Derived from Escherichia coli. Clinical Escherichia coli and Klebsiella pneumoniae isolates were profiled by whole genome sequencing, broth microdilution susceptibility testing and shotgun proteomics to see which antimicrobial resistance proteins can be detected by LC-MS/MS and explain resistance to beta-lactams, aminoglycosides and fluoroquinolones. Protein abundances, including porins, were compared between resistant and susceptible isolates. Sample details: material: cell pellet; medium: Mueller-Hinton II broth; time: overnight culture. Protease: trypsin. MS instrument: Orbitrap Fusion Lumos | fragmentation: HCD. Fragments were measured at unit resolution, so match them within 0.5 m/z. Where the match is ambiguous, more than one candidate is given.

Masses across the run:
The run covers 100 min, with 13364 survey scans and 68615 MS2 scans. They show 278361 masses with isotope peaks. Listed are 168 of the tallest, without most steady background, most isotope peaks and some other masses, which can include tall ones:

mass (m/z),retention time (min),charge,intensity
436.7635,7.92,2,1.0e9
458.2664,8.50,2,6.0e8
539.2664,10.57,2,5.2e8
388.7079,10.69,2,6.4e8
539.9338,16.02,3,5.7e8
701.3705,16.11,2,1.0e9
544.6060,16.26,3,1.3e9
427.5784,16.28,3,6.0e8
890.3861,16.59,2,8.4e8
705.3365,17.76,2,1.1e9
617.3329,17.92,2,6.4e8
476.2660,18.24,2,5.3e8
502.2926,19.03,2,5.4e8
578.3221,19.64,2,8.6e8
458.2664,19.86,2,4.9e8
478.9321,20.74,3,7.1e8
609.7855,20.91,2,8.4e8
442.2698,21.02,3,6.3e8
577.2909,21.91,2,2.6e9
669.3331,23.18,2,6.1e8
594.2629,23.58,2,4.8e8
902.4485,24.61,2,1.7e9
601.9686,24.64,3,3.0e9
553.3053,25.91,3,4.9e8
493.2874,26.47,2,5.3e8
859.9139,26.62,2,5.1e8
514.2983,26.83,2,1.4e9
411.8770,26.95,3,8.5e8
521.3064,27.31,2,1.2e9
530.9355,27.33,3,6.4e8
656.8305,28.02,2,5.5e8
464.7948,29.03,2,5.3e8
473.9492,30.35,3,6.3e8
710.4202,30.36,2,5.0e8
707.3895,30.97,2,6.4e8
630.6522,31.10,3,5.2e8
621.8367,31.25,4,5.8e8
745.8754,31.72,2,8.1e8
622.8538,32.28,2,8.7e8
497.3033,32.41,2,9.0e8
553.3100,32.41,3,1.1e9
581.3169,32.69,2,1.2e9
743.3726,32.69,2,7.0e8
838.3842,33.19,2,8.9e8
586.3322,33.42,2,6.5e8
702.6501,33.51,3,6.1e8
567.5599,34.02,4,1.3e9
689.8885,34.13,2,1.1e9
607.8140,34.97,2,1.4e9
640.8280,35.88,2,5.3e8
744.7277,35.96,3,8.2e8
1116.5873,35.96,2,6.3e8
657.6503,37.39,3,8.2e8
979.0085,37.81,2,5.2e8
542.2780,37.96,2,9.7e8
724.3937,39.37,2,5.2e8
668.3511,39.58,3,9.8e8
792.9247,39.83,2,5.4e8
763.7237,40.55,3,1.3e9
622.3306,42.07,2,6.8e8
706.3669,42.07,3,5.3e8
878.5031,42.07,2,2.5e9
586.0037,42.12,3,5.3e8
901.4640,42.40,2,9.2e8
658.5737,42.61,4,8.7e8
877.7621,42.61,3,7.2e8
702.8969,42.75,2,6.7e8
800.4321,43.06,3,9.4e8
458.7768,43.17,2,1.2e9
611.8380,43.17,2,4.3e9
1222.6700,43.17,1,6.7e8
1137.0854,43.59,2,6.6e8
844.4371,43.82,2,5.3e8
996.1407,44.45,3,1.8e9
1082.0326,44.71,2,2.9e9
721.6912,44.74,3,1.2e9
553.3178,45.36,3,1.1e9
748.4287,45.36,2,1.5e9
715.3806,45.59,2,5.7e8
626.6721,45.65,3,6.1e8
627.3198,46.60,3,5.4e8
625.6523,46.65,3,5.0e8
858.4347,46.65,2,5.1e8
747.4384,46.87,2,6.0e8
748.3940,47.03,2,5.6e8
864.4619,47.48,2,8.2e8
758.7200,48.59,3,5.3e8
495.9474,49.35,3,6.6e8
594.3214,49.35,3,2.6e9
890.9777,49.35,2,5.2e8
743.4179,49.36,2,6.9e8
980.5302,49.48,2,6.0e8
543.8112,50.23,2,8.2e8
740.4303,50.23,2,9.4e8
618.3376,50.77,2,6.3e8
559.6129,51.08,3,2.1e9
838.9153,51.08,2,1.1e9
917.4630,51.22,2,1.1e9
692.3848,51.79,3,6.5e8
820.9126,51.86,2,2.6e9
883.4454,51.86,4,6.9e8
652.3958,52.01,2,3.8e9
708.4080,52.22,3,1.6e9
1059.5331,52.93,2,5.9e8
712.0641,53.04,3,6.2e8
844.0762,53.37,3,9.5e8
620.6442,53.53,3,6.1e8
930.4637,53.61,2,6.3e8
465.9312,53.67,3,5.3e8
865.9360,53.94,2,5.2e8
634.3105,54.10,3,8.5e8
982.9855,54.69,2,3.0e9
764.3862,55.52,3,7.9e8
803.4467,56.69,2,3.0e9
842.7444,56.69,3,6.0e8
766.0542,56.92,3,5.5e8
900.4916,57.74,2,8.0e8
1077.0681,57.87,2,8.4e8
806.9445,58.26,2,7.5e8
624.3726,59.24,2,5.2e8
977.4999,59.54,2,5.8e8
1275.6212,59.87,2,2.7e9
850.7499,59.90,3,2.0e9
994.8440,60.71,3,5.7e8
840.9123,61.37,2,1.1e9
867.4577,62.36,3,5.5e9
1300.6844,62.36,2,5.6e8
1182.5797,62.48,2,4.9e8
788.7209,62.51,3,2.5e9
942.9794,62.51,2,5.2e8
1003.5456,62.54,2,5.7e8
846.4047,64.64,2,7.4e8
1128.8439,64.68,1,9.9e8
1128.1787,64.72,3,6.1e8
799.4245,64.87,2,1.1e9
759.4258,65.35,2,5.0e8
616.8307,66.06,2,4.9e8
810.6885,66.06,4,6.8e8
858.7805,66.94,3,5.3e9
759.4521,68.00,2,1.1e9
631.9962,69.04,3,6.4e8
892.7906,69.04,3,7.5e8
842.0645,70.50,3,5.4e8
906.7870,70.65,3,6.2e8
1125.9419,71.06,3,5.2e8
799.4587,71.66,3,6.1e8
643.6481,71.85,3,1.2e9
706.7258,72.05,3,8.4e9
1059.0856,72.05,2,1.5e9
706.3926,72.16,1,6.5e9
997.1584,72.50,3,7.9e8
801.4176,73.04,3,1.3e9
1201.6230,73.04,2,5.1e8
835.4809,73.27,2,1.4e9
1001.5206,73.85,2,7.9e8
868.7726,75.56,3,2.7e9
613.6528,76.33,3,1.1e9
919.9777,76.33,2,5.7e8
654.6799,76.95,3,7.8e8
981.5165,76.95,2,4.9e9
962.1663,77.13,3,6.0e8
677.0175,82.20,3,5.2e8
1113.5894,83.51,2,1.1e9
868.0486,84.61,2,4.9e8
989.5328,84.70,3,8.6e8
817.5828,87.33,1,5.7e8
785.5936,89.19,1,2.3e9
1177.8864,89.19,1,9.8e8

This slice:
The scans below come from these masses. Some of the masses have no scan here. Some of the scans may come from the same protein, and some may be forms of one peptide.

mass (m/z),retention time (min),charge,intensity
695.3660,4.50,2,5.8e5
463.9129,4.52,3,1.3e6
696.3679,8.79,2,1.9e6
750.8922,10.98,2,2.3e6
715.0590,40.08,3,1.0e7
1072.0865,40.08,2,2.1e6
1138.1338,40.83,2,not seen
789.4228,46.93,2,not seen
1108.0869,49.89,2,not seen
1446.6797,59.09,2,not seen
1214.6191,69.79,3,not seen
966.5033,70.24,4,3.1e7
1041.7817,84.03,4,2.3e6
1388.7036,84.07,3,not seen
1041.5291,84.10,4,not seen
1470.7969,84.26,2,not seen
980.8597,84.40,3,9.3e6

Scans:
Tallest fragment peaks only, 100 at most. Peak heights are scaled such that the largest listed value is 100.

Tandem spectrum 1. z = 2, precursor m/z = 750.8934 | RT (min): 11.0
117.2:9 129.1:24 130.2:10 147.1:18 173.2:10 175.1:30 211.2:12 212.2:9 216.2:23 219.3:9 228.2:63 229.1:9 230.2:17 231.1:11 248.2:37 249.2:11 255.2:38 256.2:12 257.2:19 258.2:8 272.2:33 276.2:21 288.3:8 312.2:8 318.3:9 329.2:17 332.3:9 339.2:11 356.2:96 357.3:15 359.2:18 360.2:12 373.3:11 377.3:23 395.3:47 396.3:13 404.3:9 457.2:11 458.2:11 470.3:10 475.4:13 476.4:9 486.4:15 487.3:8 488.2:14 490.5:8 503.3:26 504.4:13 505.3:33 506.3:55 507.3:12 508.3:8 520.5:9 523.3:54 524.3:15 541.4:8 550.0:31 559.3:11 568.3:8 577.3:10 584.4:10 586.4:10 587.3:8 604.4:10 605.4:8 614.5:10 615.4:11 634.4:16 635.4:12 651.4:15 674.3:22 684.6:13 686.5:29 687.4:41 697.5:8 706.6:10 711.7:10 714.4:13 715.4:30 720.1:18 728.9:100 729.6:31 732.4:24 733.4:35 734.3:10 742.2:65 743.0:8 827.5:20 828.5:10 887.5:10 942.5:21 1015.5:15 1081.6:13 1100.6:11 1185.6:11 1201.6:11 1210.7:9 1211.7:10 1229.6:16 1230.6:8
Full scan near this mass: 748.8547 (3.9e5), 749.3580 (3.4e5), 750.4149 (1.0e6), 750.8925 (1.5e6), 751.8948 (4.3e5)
Putative peptide: ATTERDVNQLTPR
ID confidence: confident, 99%
Lower-ranked matches: none in contention
Labelled peaks: {"p-18^2+": 742.2, "y2": 272.2, "y9^2+": 550.0, "y1": 175.1, "y12^2+": 715.4, "b6": 674.3, "y8": 942.5, "y7": 827.5, "b11": 1229.6, "b9": 1015.5, "y4": 486.4, "b5": 559.3, "y3": 373.3, "b11-18": 1211.7, "b8": 887.5, "b2": 173.2, "y5": 614.5, "y7 iso1": 828.5, "b11 iso1": 1230.6}

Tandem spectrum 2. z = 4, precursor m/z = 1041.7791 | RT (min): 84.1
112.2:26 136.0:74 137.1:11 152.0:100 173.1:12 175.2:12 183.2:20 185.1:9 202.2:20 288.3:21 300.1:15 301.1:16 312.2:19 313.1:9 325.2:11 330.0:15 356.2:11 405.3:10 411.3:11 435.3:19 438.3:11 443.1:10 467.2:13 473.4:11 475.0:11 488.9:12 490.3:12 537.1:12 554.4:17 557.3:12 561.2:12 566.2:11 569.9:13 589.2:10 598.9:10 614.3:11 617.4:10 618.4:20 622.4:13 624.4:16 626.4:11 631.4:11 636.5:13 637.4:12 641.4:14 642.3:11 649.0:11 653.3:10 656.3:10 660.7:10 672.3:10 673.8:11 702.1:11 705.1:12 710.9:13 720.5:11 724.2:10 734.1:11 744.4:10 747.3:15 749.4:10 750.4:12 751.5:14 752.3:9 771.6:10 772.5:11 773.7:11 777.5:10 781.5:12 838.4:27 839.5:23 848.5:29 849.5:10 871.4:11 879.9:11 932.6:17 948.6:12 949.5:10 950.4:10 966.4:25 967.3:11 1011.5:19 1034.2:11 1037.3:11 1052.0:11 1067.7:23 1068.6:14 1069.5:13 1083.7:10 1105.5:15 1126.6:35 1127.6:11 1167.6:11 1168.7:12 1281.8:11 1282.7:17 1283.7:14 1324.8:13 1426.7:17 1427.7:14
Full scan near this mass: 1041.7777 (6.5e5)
Putative peptide: SNVTEGALVQNGQATALATVQQLDPIYVDVTQSSNDFLR selected as M+1
ID confidence: tentative, 60%
Lower-ranked matches: SNVTEGALVQN(+0.98)GQATALATVQQLDPIYVDVTQSSNDFLR (doubtful, 10%); SNVTEGALVQNGQATALATVQQLDPIYVDVTQ(+0.98)SSNDFLR (doubtful, 5%); SNVTEGALVQNGQATALATVQQLDPIYVDVTQSSN(+0.98)DFLR (doubtful, 5%)
Labelled peaks (best match): {"imm. Y": 136.0, "y7": 838.4, "y8": 966.4, "y9": 1067.7, "y2": 288.3, "b2": 202.2, "y3": 435.3, "b3": 301.1, "y9 iso1": 1068.6, "y6": 751.5, "b7-18 or y11^2+": 641.4, "y1": 175.2, "y8 iso1": 967.3, "b9": 871.4, "b8 or y13^2+": 772.5, "p-18^4+": 1037.3, "b2-17": 185.1}

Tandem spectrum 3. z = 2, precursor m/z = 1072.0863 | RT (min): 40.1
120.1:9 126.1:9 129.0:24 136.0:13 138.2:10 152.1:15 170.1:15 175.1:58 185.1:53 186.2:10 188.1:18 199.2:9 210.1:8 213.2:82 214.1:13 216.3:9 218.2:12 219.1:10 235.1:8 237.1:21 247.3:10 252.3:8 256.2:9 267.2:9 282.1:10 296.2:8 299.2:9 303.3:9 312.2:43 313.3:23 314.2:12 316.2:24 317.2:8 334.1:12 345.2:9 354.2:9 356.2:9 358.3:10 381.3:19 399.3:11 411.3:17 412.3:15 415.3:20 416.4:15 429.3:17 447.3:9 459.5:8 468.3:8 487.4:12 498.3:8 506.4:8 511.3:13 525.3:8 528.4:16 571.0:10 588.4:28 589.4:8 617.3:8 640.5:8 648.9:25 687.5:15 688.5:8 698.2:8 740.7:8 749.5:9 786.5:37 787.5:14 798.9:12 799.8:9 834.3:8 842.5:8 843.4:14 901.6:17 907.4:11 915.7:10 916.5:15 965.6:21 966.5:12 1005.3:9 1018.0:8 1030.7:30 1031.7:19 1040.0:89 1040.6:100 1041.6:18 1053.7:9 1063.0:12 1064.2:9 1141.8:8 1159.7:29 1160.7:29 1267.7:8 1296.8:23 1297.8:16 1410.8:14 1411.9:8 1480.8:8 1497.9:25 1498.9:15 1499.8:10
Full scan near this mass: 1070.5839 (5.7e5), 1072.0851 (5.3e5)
Putative peptide: IVVFSVSNHEEDVVTALKR selected as M+1
ID confidence: confident, 99%
Lower-ranked matches: none in contention
Labelled peaks: {"b2": 213.2, "y1": 175.1, "a2": 185.1, "b3": 312.2, "y7": 786.5, "y9": 1030.7, "y10": 1159.7, "y5": 588.4, "y13": 1497.9, "y11^2+": 648.9, "y11": 1296.8, "b9-18 or y17^2+": 965.6, "y9 iso1": 1031.7, "y8": 901.6, "b5-18": 528.4, "y11 iso1": 1297.8, "y13 iso1": 1498.9, "y3": 416.4, "y6": 687.5, "y7 iso1": 787.5, "y12": 1410.8, "y4": 487.4, "y3-17": 399.3, "y13^2+": 749.5, "y2": 303.3, "imm. F": 120.1, "y15^2+": 842.5, "y12 iso1": 1411.9, "y6 iso1": 688.5, "y5 iso1": 589.4, "y13-17": 1480.8, "y10-18": 1141.8}

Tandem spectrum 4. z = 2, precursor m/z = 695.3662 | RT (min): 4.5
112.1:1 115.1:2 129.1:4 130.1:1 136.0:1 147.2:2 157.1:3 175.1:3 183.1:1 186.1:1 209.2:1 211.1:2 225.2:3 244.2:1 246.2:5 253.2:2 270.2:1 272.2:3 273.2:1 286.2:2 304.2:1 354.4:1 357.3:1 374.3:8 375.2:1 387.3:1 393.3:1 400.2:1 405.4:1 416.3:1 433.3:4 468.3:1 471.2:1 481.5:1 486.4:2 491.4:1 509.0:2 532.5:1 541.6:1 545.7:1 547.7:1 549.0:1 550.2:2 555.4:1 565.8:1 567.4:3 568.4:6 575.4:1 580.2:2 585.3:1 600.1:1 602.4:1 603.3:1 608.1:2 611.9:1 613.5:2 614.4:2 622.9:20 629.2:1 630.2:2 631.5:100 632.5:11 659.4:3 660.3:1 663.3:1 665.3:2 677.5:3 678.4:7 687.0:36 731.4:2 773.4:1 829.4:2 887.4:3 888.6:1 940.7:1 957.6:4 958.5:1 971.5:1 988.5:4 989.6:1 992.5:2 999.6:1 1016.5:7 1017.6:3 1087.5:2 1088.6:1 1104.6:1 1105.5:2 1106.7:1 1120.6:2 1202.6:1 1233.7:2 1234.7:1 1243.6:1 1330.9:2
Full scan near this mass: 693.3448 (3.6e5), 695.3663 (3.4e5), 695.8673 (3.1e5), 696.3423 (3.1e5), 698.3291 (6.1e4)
Putative peptide: RLYPENNEARK
ID confidence: confident, 99%
Lower-ranked matches: none in contention
Labelled peaks: {"y3": 374.3, "b8": 1016.5, "y8": 957.6, "b3": 433.3, "a8": 988.5, "b5": 659.4, "b8 iso1": 1017.6, "b7": 887.4, "y10": 1233.7, "y9": 1120.6, "b9": 1087.5, "b5 iso1": 660.3, "y8 iso1": 958.5, "y10 iso1": 1234.7, "y3 iso1": 375.2, "b9 iso1": 1088.6}

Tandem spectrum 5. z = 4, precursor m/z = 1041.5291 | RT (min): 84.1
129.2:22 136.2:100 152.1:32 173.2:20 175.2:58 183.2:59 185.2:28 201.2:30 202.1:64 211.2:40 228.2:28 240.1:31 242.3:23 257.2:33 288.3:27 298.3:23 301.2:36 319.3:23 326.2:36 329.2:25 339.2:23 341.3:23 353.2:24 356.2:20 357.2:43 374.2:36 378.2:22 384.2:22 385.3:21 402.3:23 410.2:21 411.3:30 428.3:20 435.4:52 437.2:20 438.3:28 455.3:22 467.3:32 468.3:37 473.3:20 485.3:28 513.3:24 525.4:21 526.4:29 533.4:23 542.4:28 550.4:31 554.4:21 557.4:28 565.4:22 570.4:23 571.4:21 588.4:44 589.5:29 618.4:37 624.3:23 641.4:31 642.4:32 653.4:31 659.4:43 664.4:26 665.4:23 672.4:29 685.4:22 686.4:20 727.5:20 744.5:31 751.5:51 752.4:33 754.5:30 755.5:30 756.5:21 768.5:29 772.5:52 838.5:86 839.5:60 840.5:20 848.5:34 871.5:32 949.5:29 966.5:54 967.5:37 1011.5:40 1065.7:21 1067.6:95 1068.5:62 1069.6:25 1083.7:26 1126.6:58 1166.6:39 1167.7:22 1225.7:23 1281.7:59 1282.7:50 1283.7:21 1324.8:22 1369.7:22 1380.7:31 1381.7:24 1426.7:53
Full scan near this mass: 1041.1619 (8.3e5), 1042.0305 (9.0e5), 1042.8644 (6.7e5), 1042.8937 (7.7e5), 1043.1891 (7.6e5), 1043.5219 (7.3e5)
Putative peptide: SNVTEGALVQNGQATALATVQQLDPIYVDVTQSSNDFLR
ID confidence: confident, 99%
Lower-ranked matches: none in contention
Labelled peaks: {"imm. Y": 136.2, "y9": 1067.6, "y7": 838.5, "b2": 202.1, "y9 iso1": 1068.5, "y7 iso1": 839.5, "y11": 1281.7, "y1": 175.2, "y8": 966.5, "y3": 435.4, "b8": 772.5, "y6": 751.5, "y11 iso1": 1282.7, "b6": 588.4, "b7": 659.4, "y10": 1166.6, "y8 iso1": 967.5, "b3": 301.2, "b9": 871.5, "b7-17": 642.4, "b7-18 or y11^2+": 641.4, "y4": 550.4, "y12": 1380.7, "b8-18": 754.5, "y8-17": 949.5, "b2-17": 185.2, "y2": 288.3, "y5": 664.4, "y12 iso1": 1381.7, "b5-18": 513.3, "b4": 402.3, "b6-18": 570.4, "b14": 1369.7, "y10 iso1": 1167.7, "b4-18": 384.2}

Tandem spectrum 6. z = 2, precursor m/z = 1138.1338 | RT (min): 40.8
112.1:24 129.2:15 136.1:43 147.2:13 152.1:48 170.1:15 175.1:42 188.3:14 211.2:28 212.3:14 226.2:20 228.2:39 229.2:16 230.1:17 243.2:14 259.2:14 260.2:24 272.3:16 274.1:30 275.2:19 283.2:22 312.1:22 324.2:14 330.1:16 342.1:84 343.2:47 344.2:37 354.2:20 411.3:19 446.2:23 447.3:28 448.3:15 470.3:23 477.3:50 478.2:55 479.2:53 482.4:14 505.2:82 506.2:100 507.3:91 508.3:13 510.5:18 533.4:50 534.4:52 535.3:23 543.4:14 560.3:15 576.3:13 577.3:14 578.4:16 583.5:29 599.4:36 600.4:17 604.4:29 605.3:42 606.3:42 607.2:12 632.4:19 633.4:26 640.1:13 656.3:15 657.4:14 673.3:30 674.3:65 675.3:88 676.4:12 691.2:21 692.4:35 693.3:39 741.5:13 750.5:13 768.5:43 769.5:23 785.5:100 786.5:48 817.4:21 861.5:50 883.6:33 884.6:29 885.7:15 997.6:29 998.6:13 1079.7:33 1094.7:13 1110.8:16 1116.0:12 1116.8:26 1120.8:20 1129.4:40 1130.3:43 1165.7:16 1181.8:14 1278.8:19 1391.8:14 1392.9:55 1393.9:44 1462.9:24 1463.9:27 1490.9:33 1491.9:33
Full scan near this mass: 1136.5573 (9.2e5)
Putative peptide: ARLEEGLNPNAILVPQQGVTR
ID confidence: confident, 99%
Lower-ranked matches: none in contention
Labelled peaks: {"y7": 785.5, "y13": 1392.9, "y7 iso1": 786.5, "y13 iso1": 1393.9, "y1": 175.1, "p-18^2+": 1129.4, "b2": 228.2, "b5": 599.4, "b8": 883.6, "b14 iso1": 1491.9, "b14": 1490.9, "y9": 997.6, "b2-17": 211.2, "b4": 470.3, "b12": 1278.8, "b5 iso1": 600.4, "y10": 1110.8, "b11": 1165.7, "y5": 560.3, "b6": 656.3, "y11": 1181.8, "y2-17": 259.2, "b13": 1391.8, "b3-17": 324.2, "y5-17": 543.4, "y9 iso1": 998.6, "a7": 741.5, "b10": 1094.7}

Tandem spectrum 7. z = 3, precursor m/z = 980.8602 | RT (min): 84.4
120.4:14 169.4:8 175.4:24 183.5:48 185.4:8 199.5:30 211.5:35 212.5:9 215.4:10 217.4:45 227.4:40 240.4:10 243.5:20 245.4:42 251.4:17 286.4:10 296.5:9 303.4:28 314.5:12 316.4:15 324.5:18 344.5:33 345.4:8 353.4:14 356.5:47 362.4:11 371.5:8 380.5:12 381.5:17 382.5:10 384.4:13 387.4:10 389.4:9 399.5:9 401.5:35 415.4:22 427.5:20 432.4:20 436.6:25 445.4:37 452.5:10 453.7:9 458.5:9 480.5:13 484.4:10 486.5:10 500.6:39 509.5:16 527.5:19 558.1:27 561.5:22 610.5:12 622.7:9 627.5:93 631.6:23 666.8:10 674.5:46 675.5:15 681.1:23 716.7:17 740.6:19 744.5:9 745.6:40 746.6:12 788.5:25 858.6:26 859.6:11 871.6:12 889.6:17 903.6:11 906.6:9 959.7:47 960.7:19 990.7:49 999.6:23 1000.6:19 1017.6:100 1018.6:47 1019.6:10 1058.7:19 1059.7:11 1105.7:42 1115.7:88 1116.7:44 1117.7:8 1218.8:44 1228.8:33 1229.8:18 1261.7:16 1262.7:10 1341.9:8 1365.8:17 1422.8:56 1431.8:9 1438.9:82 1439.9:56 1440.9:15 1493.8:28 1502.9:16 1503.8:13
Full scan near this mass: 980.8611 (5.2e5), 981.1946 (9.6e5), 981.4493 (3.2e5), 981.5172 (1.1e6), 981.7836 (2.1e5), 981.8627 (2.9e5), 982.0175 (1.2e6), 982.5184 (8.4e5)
Putative peptide: HLEFFNTQPFVAAPILGVTLALEEQR
ID confidence: confident, 99%
Lower-ranked matches: none in contention
Labelled peaks: {"b8": 1017.6, "y10": 1115.7, "y13": 1438.9, "y13 iso1": 1439.9, "b8 iso1": 1018.6, "y8": 959.7, "y5 or b5": 674.5, "y10 iso1": 1116.7, "y6": 745.6, "b7^2+": 445.4, "y11": 1228.8, "y2": 303.4, "b9^2+": 558.1, "y7": 858.6, "b6": 788.5, "y1": 175.4, "b11^2+": 681.1, "b10^2+": 631.6, "b8-18": 999.6, "y4": 561.5, "y3": 432.4, "y9": 1058.7, "y8 iso1": 960.7, "b4": 527.5, "y11 iso1": 1229.8, "b7": 889.6, "b2": 251.4, "b12^2+": 716.7, "b8^2+": 509.5, "b13": 1502.9, "b10": 1261.7, "b13 iso1": 1503.8, "y8^2+": 480.5, "b7-18": 871.6, "b3": 380.5, "y6 iso1": 746.6, "y7 iso1": 859.6, "y9 iso1": 1059.7, "b10 iso1": 1262.7, "b12": 1431.8, "y12": 1341.9}

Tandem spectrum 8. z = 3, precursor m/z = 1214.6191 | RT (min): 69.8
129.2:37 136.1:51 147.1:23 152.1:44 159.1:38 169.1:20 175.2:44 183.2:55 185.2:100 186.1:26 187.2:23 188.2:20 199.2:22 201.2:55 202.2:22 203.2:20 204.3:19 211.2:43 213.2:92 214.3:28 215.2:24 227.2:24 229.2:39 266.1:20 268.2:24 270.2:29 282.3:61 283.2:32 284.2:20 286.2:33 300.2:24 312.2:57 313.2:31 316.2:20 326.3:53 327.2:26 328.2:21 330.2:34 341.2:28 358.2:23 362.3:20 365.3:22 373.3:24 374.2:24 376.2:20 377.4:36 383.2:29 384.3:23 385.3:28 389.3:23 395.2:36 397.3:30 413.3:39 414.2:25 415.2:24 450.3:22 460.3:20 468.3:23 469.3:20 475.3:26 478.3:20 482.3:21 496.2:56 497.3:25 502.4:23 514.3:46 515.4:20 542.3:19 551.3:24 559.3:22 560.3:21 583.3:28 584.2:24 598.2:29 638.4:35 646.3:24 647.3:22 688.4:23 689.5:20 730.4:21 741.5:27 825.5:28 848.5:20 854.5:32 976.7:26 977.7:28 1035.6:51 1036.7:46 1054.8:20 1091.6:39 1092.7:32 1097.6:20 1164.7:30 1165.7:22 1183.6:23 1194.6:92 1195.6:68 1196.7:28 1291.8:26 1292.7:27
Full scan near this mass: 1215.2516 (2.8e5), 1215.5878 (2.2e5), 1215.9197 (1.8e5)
Putative peptide: VSLITSDGIKFPQ(+0.98)DGTLEFSDVTVDQTTGSITLR
ID confidence: doubtful, 35%
Lower-ranked matches: VSLITSDGIKFPQDGTLEFSDVTVDQTTGSITLR selected as M+1 (doubtful, 30%); VSLITSDGIKFPQDGTLEFSDVTVDQ(+0.98)TTGSITLR (doubtful, 10%)
Labelled peaks (best match): {"b5": 514.3, "y1": 175.2, "b4": 413.3, "y10": 1091.6, "a2": 159.1, "y10 iso1": 1092.7, "y2-18": 270.2, "b6-18": 583.3, "y9": 976.7, "y12": 1291.8, "b3": 300.2, "y6": 646.3, "y4": 502.4, "y3": 389.3, "y7-17": 730.4, "b5 iso1": 515.4, "y8": 848.5, "b2-18": 169.1}

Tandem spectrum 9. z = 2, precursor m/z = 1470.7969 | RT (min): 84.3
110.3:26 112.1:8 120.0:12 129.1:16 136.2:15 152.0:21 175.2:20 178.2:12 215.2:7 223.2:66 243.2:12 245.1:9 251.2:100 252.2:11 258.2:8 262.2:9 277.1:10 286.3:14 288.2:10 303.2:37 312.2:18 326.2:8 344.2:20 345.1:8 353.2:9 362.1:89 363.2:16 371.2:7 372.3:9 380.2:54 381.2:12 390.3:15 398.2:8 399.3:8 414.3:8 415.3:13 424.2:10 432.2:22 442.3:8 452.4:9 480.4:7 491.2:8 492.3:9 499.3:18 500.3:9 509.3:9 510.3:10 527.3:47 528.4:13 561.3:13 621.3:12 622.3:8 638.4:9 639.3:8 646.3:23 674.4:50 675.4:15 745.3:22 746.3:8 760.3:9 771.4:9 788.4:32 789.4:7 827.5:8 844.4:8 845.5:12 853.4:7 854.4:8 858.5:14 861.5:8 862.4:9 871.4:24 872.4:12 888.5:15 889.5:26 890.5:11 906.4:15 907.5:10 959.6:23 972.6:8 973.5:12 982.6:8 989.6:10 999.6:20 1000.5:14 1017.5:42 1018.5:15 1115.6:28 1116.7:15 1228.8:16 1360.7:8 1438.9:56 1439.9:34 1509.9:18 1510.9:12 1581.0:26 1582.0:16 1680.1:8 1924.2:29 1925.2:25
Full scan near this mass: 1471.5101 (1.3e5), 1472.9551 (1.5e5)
Same neutral mass as scan 7, in a different charge state and at about the same time. The peaks in common include that scan's y3, y4, y6, y7, y8, y10, y11 and y13.
Putative peptide: HLEFFNTQPFVAAPILGVTLALEEQR
ID confidence: fairly confident, 90%
Lower-ranked matches: none in contention
Labelled peaks: {"b2": 251.2, "b3-18": 362.1, "a2": 223.2, "y13": 1438.9, "b3": 380.2, "y5 or b5": 674.4, "b4": 527.3, "b8": 1017.5, "y2": 303.2, "y13 iso1": 1439.9, "b6": 788.4, "y18": 1924.2, "y10": 1115.6, "b7": 889.5, "y15": 1581.0, "y18 iso1": 1925.2, "b7-18": 871.4, "a5": 646.3, "y8": 959.6, "y3": 432.2, "y6": 745.3, "y1": 175.2, "a4": 499.3, "y14": 1509.9, "b3-18 iso1": 363.2, "y15 iso1": 1582.0, "y11": 1228.8, "b8 iso1": 1018.5, "y10 iso1": 1116.7, "y2-17": 286.3, "y7": 858.5, "y3-17": 415.3, "b4 iso1": 528.4, "y4": 561.3, "b3 iso1": 381.2, "y14 iso1": 1510.9, "imm. F": 120.0, "b7 iso1": 890.5, "a8": 989.6, "a6": 760.3, "b4-18": 509.3, "b6-17": 771.4, "y6 iso1": 746.3, "a7": 861.5, "b18-18^2+": 982.6, "y3-18": 414.3, "b11": 1360.7, "y16": 1680.1, "b6 iso1": 789.4}

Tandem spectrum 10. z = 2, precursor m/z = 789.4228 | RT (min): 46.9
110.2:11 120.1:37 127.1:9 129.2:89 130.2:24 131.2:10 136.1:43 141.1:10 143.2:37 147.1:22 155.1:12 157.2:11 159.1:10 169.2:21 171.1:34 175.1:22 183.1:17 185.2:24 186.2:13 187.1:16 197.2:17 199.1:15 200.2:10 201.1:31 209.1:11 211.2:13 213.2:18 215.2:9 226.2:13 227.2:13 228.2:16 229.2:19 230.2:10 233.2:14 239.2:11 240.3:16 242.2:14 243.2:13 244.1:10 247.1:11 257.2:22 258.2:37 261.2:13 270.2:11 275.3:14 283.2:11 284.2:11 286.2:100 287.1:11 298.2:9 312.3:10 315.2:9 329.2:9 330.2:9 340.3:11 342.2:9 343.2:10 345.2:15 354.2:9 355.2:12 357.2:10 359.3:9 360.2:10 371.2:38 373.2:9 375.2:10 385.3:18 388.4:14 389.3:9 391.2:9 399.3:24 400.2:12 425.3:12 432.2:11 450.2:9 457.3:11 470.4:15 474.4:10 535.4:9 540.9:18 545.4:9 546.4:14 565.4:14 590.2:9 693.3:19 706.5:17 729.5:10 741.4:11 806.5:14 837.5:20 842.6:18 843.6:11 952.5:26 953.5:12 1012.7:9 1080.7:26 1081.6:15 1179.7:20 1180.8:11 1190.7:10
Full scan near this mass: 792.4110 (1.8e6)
Putative peptide: GIDIVKDMGGGFLQK
ID confidence: confident, 99%
Lower-ranked matches: none in contention
Labelled peaks: {"b3": 286.2, "y1-18": 129.2, "a3": 258.2, "imm. F": 120.1, "a2": 143.2, "b2": 171.1, "y9": 952.5, "y10": 1080.7, "b4": 399.3, "y2-18": 257.2, "y1": 147.1, "y8": 837.5, "y11": 1179.7, "y10^2+": 540.9, "y7": 706.5, "y10 iso1": 1081.6, "a5": 470.4, "y2": 275.3, "y3": 388.4, "y9 iso1": 953.5, "y11 iso1": 1180.8, "b12": 1190.7, "y4": 535.4}

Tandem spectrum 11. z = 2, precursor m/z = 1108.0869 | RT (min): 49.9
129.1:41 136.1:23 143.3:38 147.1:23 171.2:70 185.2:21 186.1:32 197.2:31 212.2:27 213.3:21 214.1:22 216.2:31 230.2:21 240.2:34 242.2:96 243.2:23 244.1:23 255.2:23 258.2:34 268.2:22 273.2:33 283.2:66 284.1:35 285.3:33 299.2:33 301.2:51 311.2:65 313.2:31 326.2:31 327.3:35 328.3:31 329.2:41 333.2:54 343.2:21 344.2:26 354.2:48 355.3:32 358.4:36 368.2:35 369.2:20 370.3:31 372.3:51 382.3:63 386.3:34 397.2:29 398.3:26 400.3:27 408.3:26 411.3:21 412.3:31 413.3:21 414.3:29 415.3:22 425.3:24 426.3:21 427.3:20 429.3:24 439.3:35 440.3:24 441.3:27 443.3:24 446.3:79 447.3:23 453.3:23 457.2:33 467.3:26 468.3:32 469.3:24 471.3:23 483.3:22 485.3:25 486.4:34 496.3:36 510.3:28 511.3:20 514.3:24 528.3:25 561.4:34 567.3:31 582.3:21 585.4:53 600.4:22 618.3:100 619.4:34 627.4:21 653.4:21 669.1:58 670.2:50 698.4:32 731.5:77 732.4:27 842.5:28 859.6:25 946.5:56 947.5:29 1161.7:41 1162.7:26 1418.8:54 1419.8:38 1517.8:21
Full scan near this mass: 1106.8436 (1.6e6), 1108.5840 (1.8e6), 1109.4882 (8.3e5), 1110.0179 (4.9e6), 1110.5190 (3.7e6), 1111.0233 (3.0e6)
Putative peptide: VAAASAGGIVGSLSQSQLGDLGEK
ID confidence: confident, 99%
Lower-ranked matches: none in contention
Labelled peaks: {"y6": 618.3, "b3": 242.2, "y4": 446.3, "y7": 731.5, "b2": 171.2, "b5-18": 382.3, "y9": 946.5, "y3": 333.2, "y14": 1418.8, "b8": 585.4, "a5": 372.3, "y11": 1161.7, "y1-18": 129.1, "a2": 143.3, "y14 iso1": 1419.8, "y6 iso1": 619.4, "y5": 561.4, "b9": 698.4, "b4": 313.2, "b8-18": 567.3, "y9 iso1": 947.5, "b7-18": 510.3, "y8-17": 842.5, "b5": 400.3, "y7 iso1": 732.4, "y11 iso1": 1162.7, "b7": 528.3, "y8": 859.6, "y4-17": 429.3, "a6": 443.3, "y1": 147.1, "b6-18": 453.3, "y4 iso1": 447.3, "b6": 471.3, "a3": 214.1, "y6-18": 600.4, "y15": 1517.8}

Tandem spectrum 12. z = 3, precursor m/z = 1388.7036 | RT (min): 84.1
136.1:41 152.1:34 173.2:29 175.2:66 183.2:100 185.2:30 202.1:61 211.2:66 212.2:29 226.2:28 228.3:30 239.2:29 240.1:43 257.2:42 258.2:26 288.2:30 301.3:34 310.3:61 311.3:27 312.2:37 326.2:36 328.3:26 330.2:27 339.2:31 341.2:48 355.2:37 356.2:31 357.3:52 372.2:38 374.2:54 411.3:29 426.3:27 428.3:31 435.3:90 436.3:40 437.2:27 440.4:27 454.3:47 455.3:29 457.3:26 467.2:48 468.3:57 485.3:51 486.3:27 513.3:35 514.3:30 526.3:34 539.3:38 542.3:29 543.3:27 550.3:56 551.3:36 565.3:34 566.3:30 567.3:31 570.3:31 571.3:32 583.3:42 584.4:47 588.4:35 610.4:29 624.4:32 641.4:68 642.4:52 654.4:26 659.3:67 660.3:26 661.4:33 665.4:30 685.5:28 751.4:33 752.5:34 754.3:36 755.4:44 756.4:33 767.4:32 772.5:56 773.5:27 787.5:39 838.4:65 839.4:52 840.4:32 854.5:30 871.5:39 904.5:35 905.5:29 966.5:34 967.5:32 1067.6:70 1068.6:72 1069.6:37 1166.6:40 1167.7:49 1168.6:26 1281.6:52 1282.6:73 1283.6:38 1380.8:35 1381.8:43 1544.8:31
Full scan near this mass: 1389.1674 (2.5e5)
Relative to scan 5, this peptide measures about 1.00 Da heavier. Shared peaks include that scan's b6, b7, b8, b9, y1, y2, y3 and y4.
Putative peptide: SNVTEGALVQNGQATALATVQQLDPIYVDVTQSSN(+0.98)DFLR
ID confidence: leaning, 65%
Lower-ranked matches: SNVTEGALVQNGQATALATVQQLDPIYVDVTQSSNDFLR selected as M+1 (doubtful, 20%); SNVTEGALVQN(+0.98)GQATALATVQQLDPIYVDVTQSSNDFLR (doubtful, 5%)
Labelled peaks (best match): {"y3": 435.3, "y11": 1282.6, "y9": 1068.6, "b7": 659.3, "y1": 175.2, "b2": 202.1, "y4": 550.3, "b8": 772.5, "y7": 839.4, "y10": 1167.7, "y12": 1381.8, "imm. Y": 136.1, "b9": 871.5, "y11 iso1": 1283.6, "y9 iso1": 1069.6, "b6": 588.4, "b5-18": 513.3, "b3": 301.3, "y6": 752.5, "y7 iso1": 840.4, "y8": 967.5, "b6-18": 570.3, "y13": 1544.8, "y2": 288.2, "y5": 665.4, "b9-17": 854.5, "b14^2+": 685.5, "b8 iso1": 773.5, "b7^2+": 330.2, "b7 iso1": 660.3, "y10 iso1": 1168.6}

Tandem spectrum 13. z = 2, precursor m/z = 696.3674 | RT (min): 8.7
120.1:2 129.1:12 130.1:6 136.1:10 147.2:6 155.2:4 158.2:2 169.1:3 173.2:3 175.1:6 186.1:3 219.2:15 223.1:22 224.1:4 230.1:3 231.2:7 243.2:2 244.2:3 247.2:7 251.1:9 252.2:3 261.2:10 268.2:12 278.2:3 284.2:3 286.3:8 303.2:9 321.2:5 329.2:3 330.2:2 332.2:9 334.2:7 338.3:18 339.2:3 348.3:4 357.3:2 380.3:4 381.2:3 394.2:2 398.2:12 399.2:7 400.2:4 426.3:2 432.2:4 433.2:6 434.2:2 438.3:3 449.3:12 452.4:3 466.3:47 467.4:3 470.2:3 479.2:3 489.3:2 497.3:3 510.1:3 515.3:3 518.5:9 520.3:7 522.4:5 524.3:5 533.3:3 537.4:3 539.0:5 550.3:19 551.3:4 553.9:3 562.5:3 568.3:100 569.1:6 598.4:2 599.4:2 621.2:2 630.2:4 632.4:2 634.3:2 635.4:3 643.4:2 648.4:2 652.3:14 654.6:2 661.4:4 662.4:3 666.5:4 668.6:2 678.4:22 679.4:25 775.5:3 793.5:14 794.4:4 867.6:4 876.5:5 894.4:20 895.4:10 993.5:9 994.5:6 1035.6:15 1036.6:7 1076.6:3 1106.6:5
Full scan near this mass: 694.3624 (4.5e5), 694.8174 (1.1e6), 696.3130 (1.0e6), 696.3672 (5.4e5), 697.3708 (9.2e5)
Putative peptide: ATIAPANSEYAKR
ID confidence: fairly confident, 90%
Lower-ranked matches: none in contention
Labelled peaks: {"y9": 1035.6, "b3-18": 268.2, "imm. Y": 136.1, "y9^2+": 518.5, "y2": 303.2, "b3": 286.3, "y4-17": 520.3, "y9 iso1": 1036.6, "y1": 175.1, "y10": 1106.6, "y5": 666.5, "y7": 867.6, "b2-18": 155.2, "b2": 173.2, "a4": 329.2, "y4": 537.4, "y5-18": 648.4, "a5": 426.3}

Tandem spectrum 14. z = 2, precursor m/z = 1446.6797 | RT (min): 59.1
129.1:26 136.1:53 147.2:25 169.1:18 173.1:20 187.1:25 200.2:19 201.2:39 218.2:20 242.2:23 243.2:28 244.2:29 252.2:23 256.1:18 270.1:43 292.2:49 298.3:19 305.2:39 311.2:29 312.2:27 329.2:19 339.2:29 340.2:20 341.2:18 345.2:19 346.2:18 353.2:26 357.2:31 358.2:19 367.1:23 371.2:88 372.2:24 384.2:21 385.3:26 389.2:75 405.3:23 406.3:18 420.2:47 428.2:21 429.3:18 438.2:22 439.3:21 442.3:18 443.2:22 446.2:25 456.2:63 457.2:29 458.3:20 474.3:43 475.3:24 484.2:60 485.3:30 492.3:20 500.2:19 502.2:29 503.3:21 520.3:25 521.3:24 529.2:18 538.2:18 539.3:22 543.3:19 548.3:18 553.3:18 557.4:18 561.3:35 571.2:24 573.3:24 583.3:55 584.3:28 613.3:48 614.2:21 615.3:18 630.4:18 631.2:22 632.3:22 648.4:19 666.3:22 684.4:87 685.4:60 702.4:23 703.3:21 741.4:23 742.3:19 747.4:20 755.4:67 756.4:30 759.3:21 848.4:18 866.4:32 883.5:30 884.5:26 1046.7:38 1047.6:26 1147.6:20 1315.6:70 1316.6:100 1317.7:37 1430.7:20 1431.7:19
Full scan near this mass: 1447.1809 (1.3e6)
Putative peptide: EGSDIEAGVSLYQIDPATYQATYDSAK
ID confidence: confident, 99%
Lower-ranked matches: none in contention
Labelled peaks: {"b4-18": 371.2, "y6": 684.4, "b4": 389.2, "y12": 1315.6, "y7": 755.4, "b5-18": 484.2, "y5": 583.3, "imm. Y": 136.1, "b6-18": 613.3, "y4": 420.2, "a5": 474.3, "y3": 305.2, "y9": 1046.7, "y8-17": 866.4, "y8": 883.5, "y7 iso1": 756.4, "b5": 502.2, "y9 iso1": 1047.6, "y1-18": 129.1, "b2": 187.1, "y1": 147.2, "b4-18 iso1": 372.2, "b8-18": 741.4, "b7": 702.4, "y6-18": 666.3, "b6": 631.2, "b8": 759.3, "b6-18 iso1": 614.2, "y10": 1147.6, "y13": 1430.7, "y2": 218.2, "y13 iso1": 1431.7, "y2-18": 200.2, "b3-18": 256.1, "b2-18": 169.1}

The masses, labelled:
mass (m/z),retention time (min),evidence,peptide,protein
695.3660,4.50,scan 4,RLYPENNEARK,manZ
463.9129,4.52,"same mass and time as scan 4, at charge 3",RLYPENNEARK,manZ
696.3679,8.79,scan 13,ATIAPANSEYAKR,loiP
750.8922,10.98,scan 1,ATTERDVNQLTPR,narL
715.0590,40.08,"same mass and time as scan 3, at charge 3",IVVFSVSNHEEDVVTALKR selected as M+1,narL
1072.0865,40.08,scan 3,IVVFSVSNHEEDVVTALKR selected as M+1,narL
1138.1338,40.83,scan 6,ARLEEGLNPNAILVPQQGVTR,acrA
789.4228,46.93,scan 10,GIDIVKDMGGGFLQK,manZ
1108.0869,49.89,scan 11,VAAASAGGIVGSLSQSQLGDLGEK,loiP (or a close relative)
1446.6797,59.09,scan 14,EGSDIEAGVSLYQIDPATYQATYDSAK,acrA
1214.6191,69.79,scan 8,VSLITSDGIKFPQ(+0.98)DGTLEFSDVTVDQTTGSITLR (only a guess),"acrA, if the peptide is right"
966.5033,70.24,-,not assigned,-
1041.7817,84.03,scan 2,SNVTEGALVQNGQATALATVQQLDPIYVDVTQSSNDFLR selected as M+1 (modification uncertain),acrA
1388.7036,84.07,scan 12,SNVTEGALVQNGQATALATVQQLDPIYVDVTQSSN(+0.98)DFLR (modification uncertain),acrA
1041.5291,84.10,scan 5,SNVTEGALVQNGQATALATVQQLDPIYVDVTQSSNDFLR,acrA
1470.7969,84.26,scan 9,HLEFFNTQPFVAAPILGVTLALEEQR,manZ
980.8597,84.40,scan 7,HLEFFNTQPFVAAPILGVTLALEEQR,manZ

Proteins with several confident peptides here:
- Scans 1 and 3: 2 peptides of Nitrate/nitrite response regulator protein NarL (narL, P0AF30). These scans cover residues 83-101 and 147-159 of its 216 residues.
- Scans 2, 5, 6, 12 and 14: 3 peptides of Multidrug efflux pump subunit AcrA (acrA, P0AE07). These scans cover residues 83-109, 187-225 and 295-315 of its 397 residues. Scan 8 may belong here too.
- Scans 4, 7, 9 and 10: 3 peptides of PTS system mannose-specific EIID component (manZ, P69807). These scans cover residues 52-62, 68-93 and 173-187 of its 283 residues.
- Scans 11 and 13: 2 peptides of Metalloprotease LoiP (loiP, P25894). These scans cover residues 60-72 and 155-178 of its 252 residues. 1 of the peptides could also come from a close relative.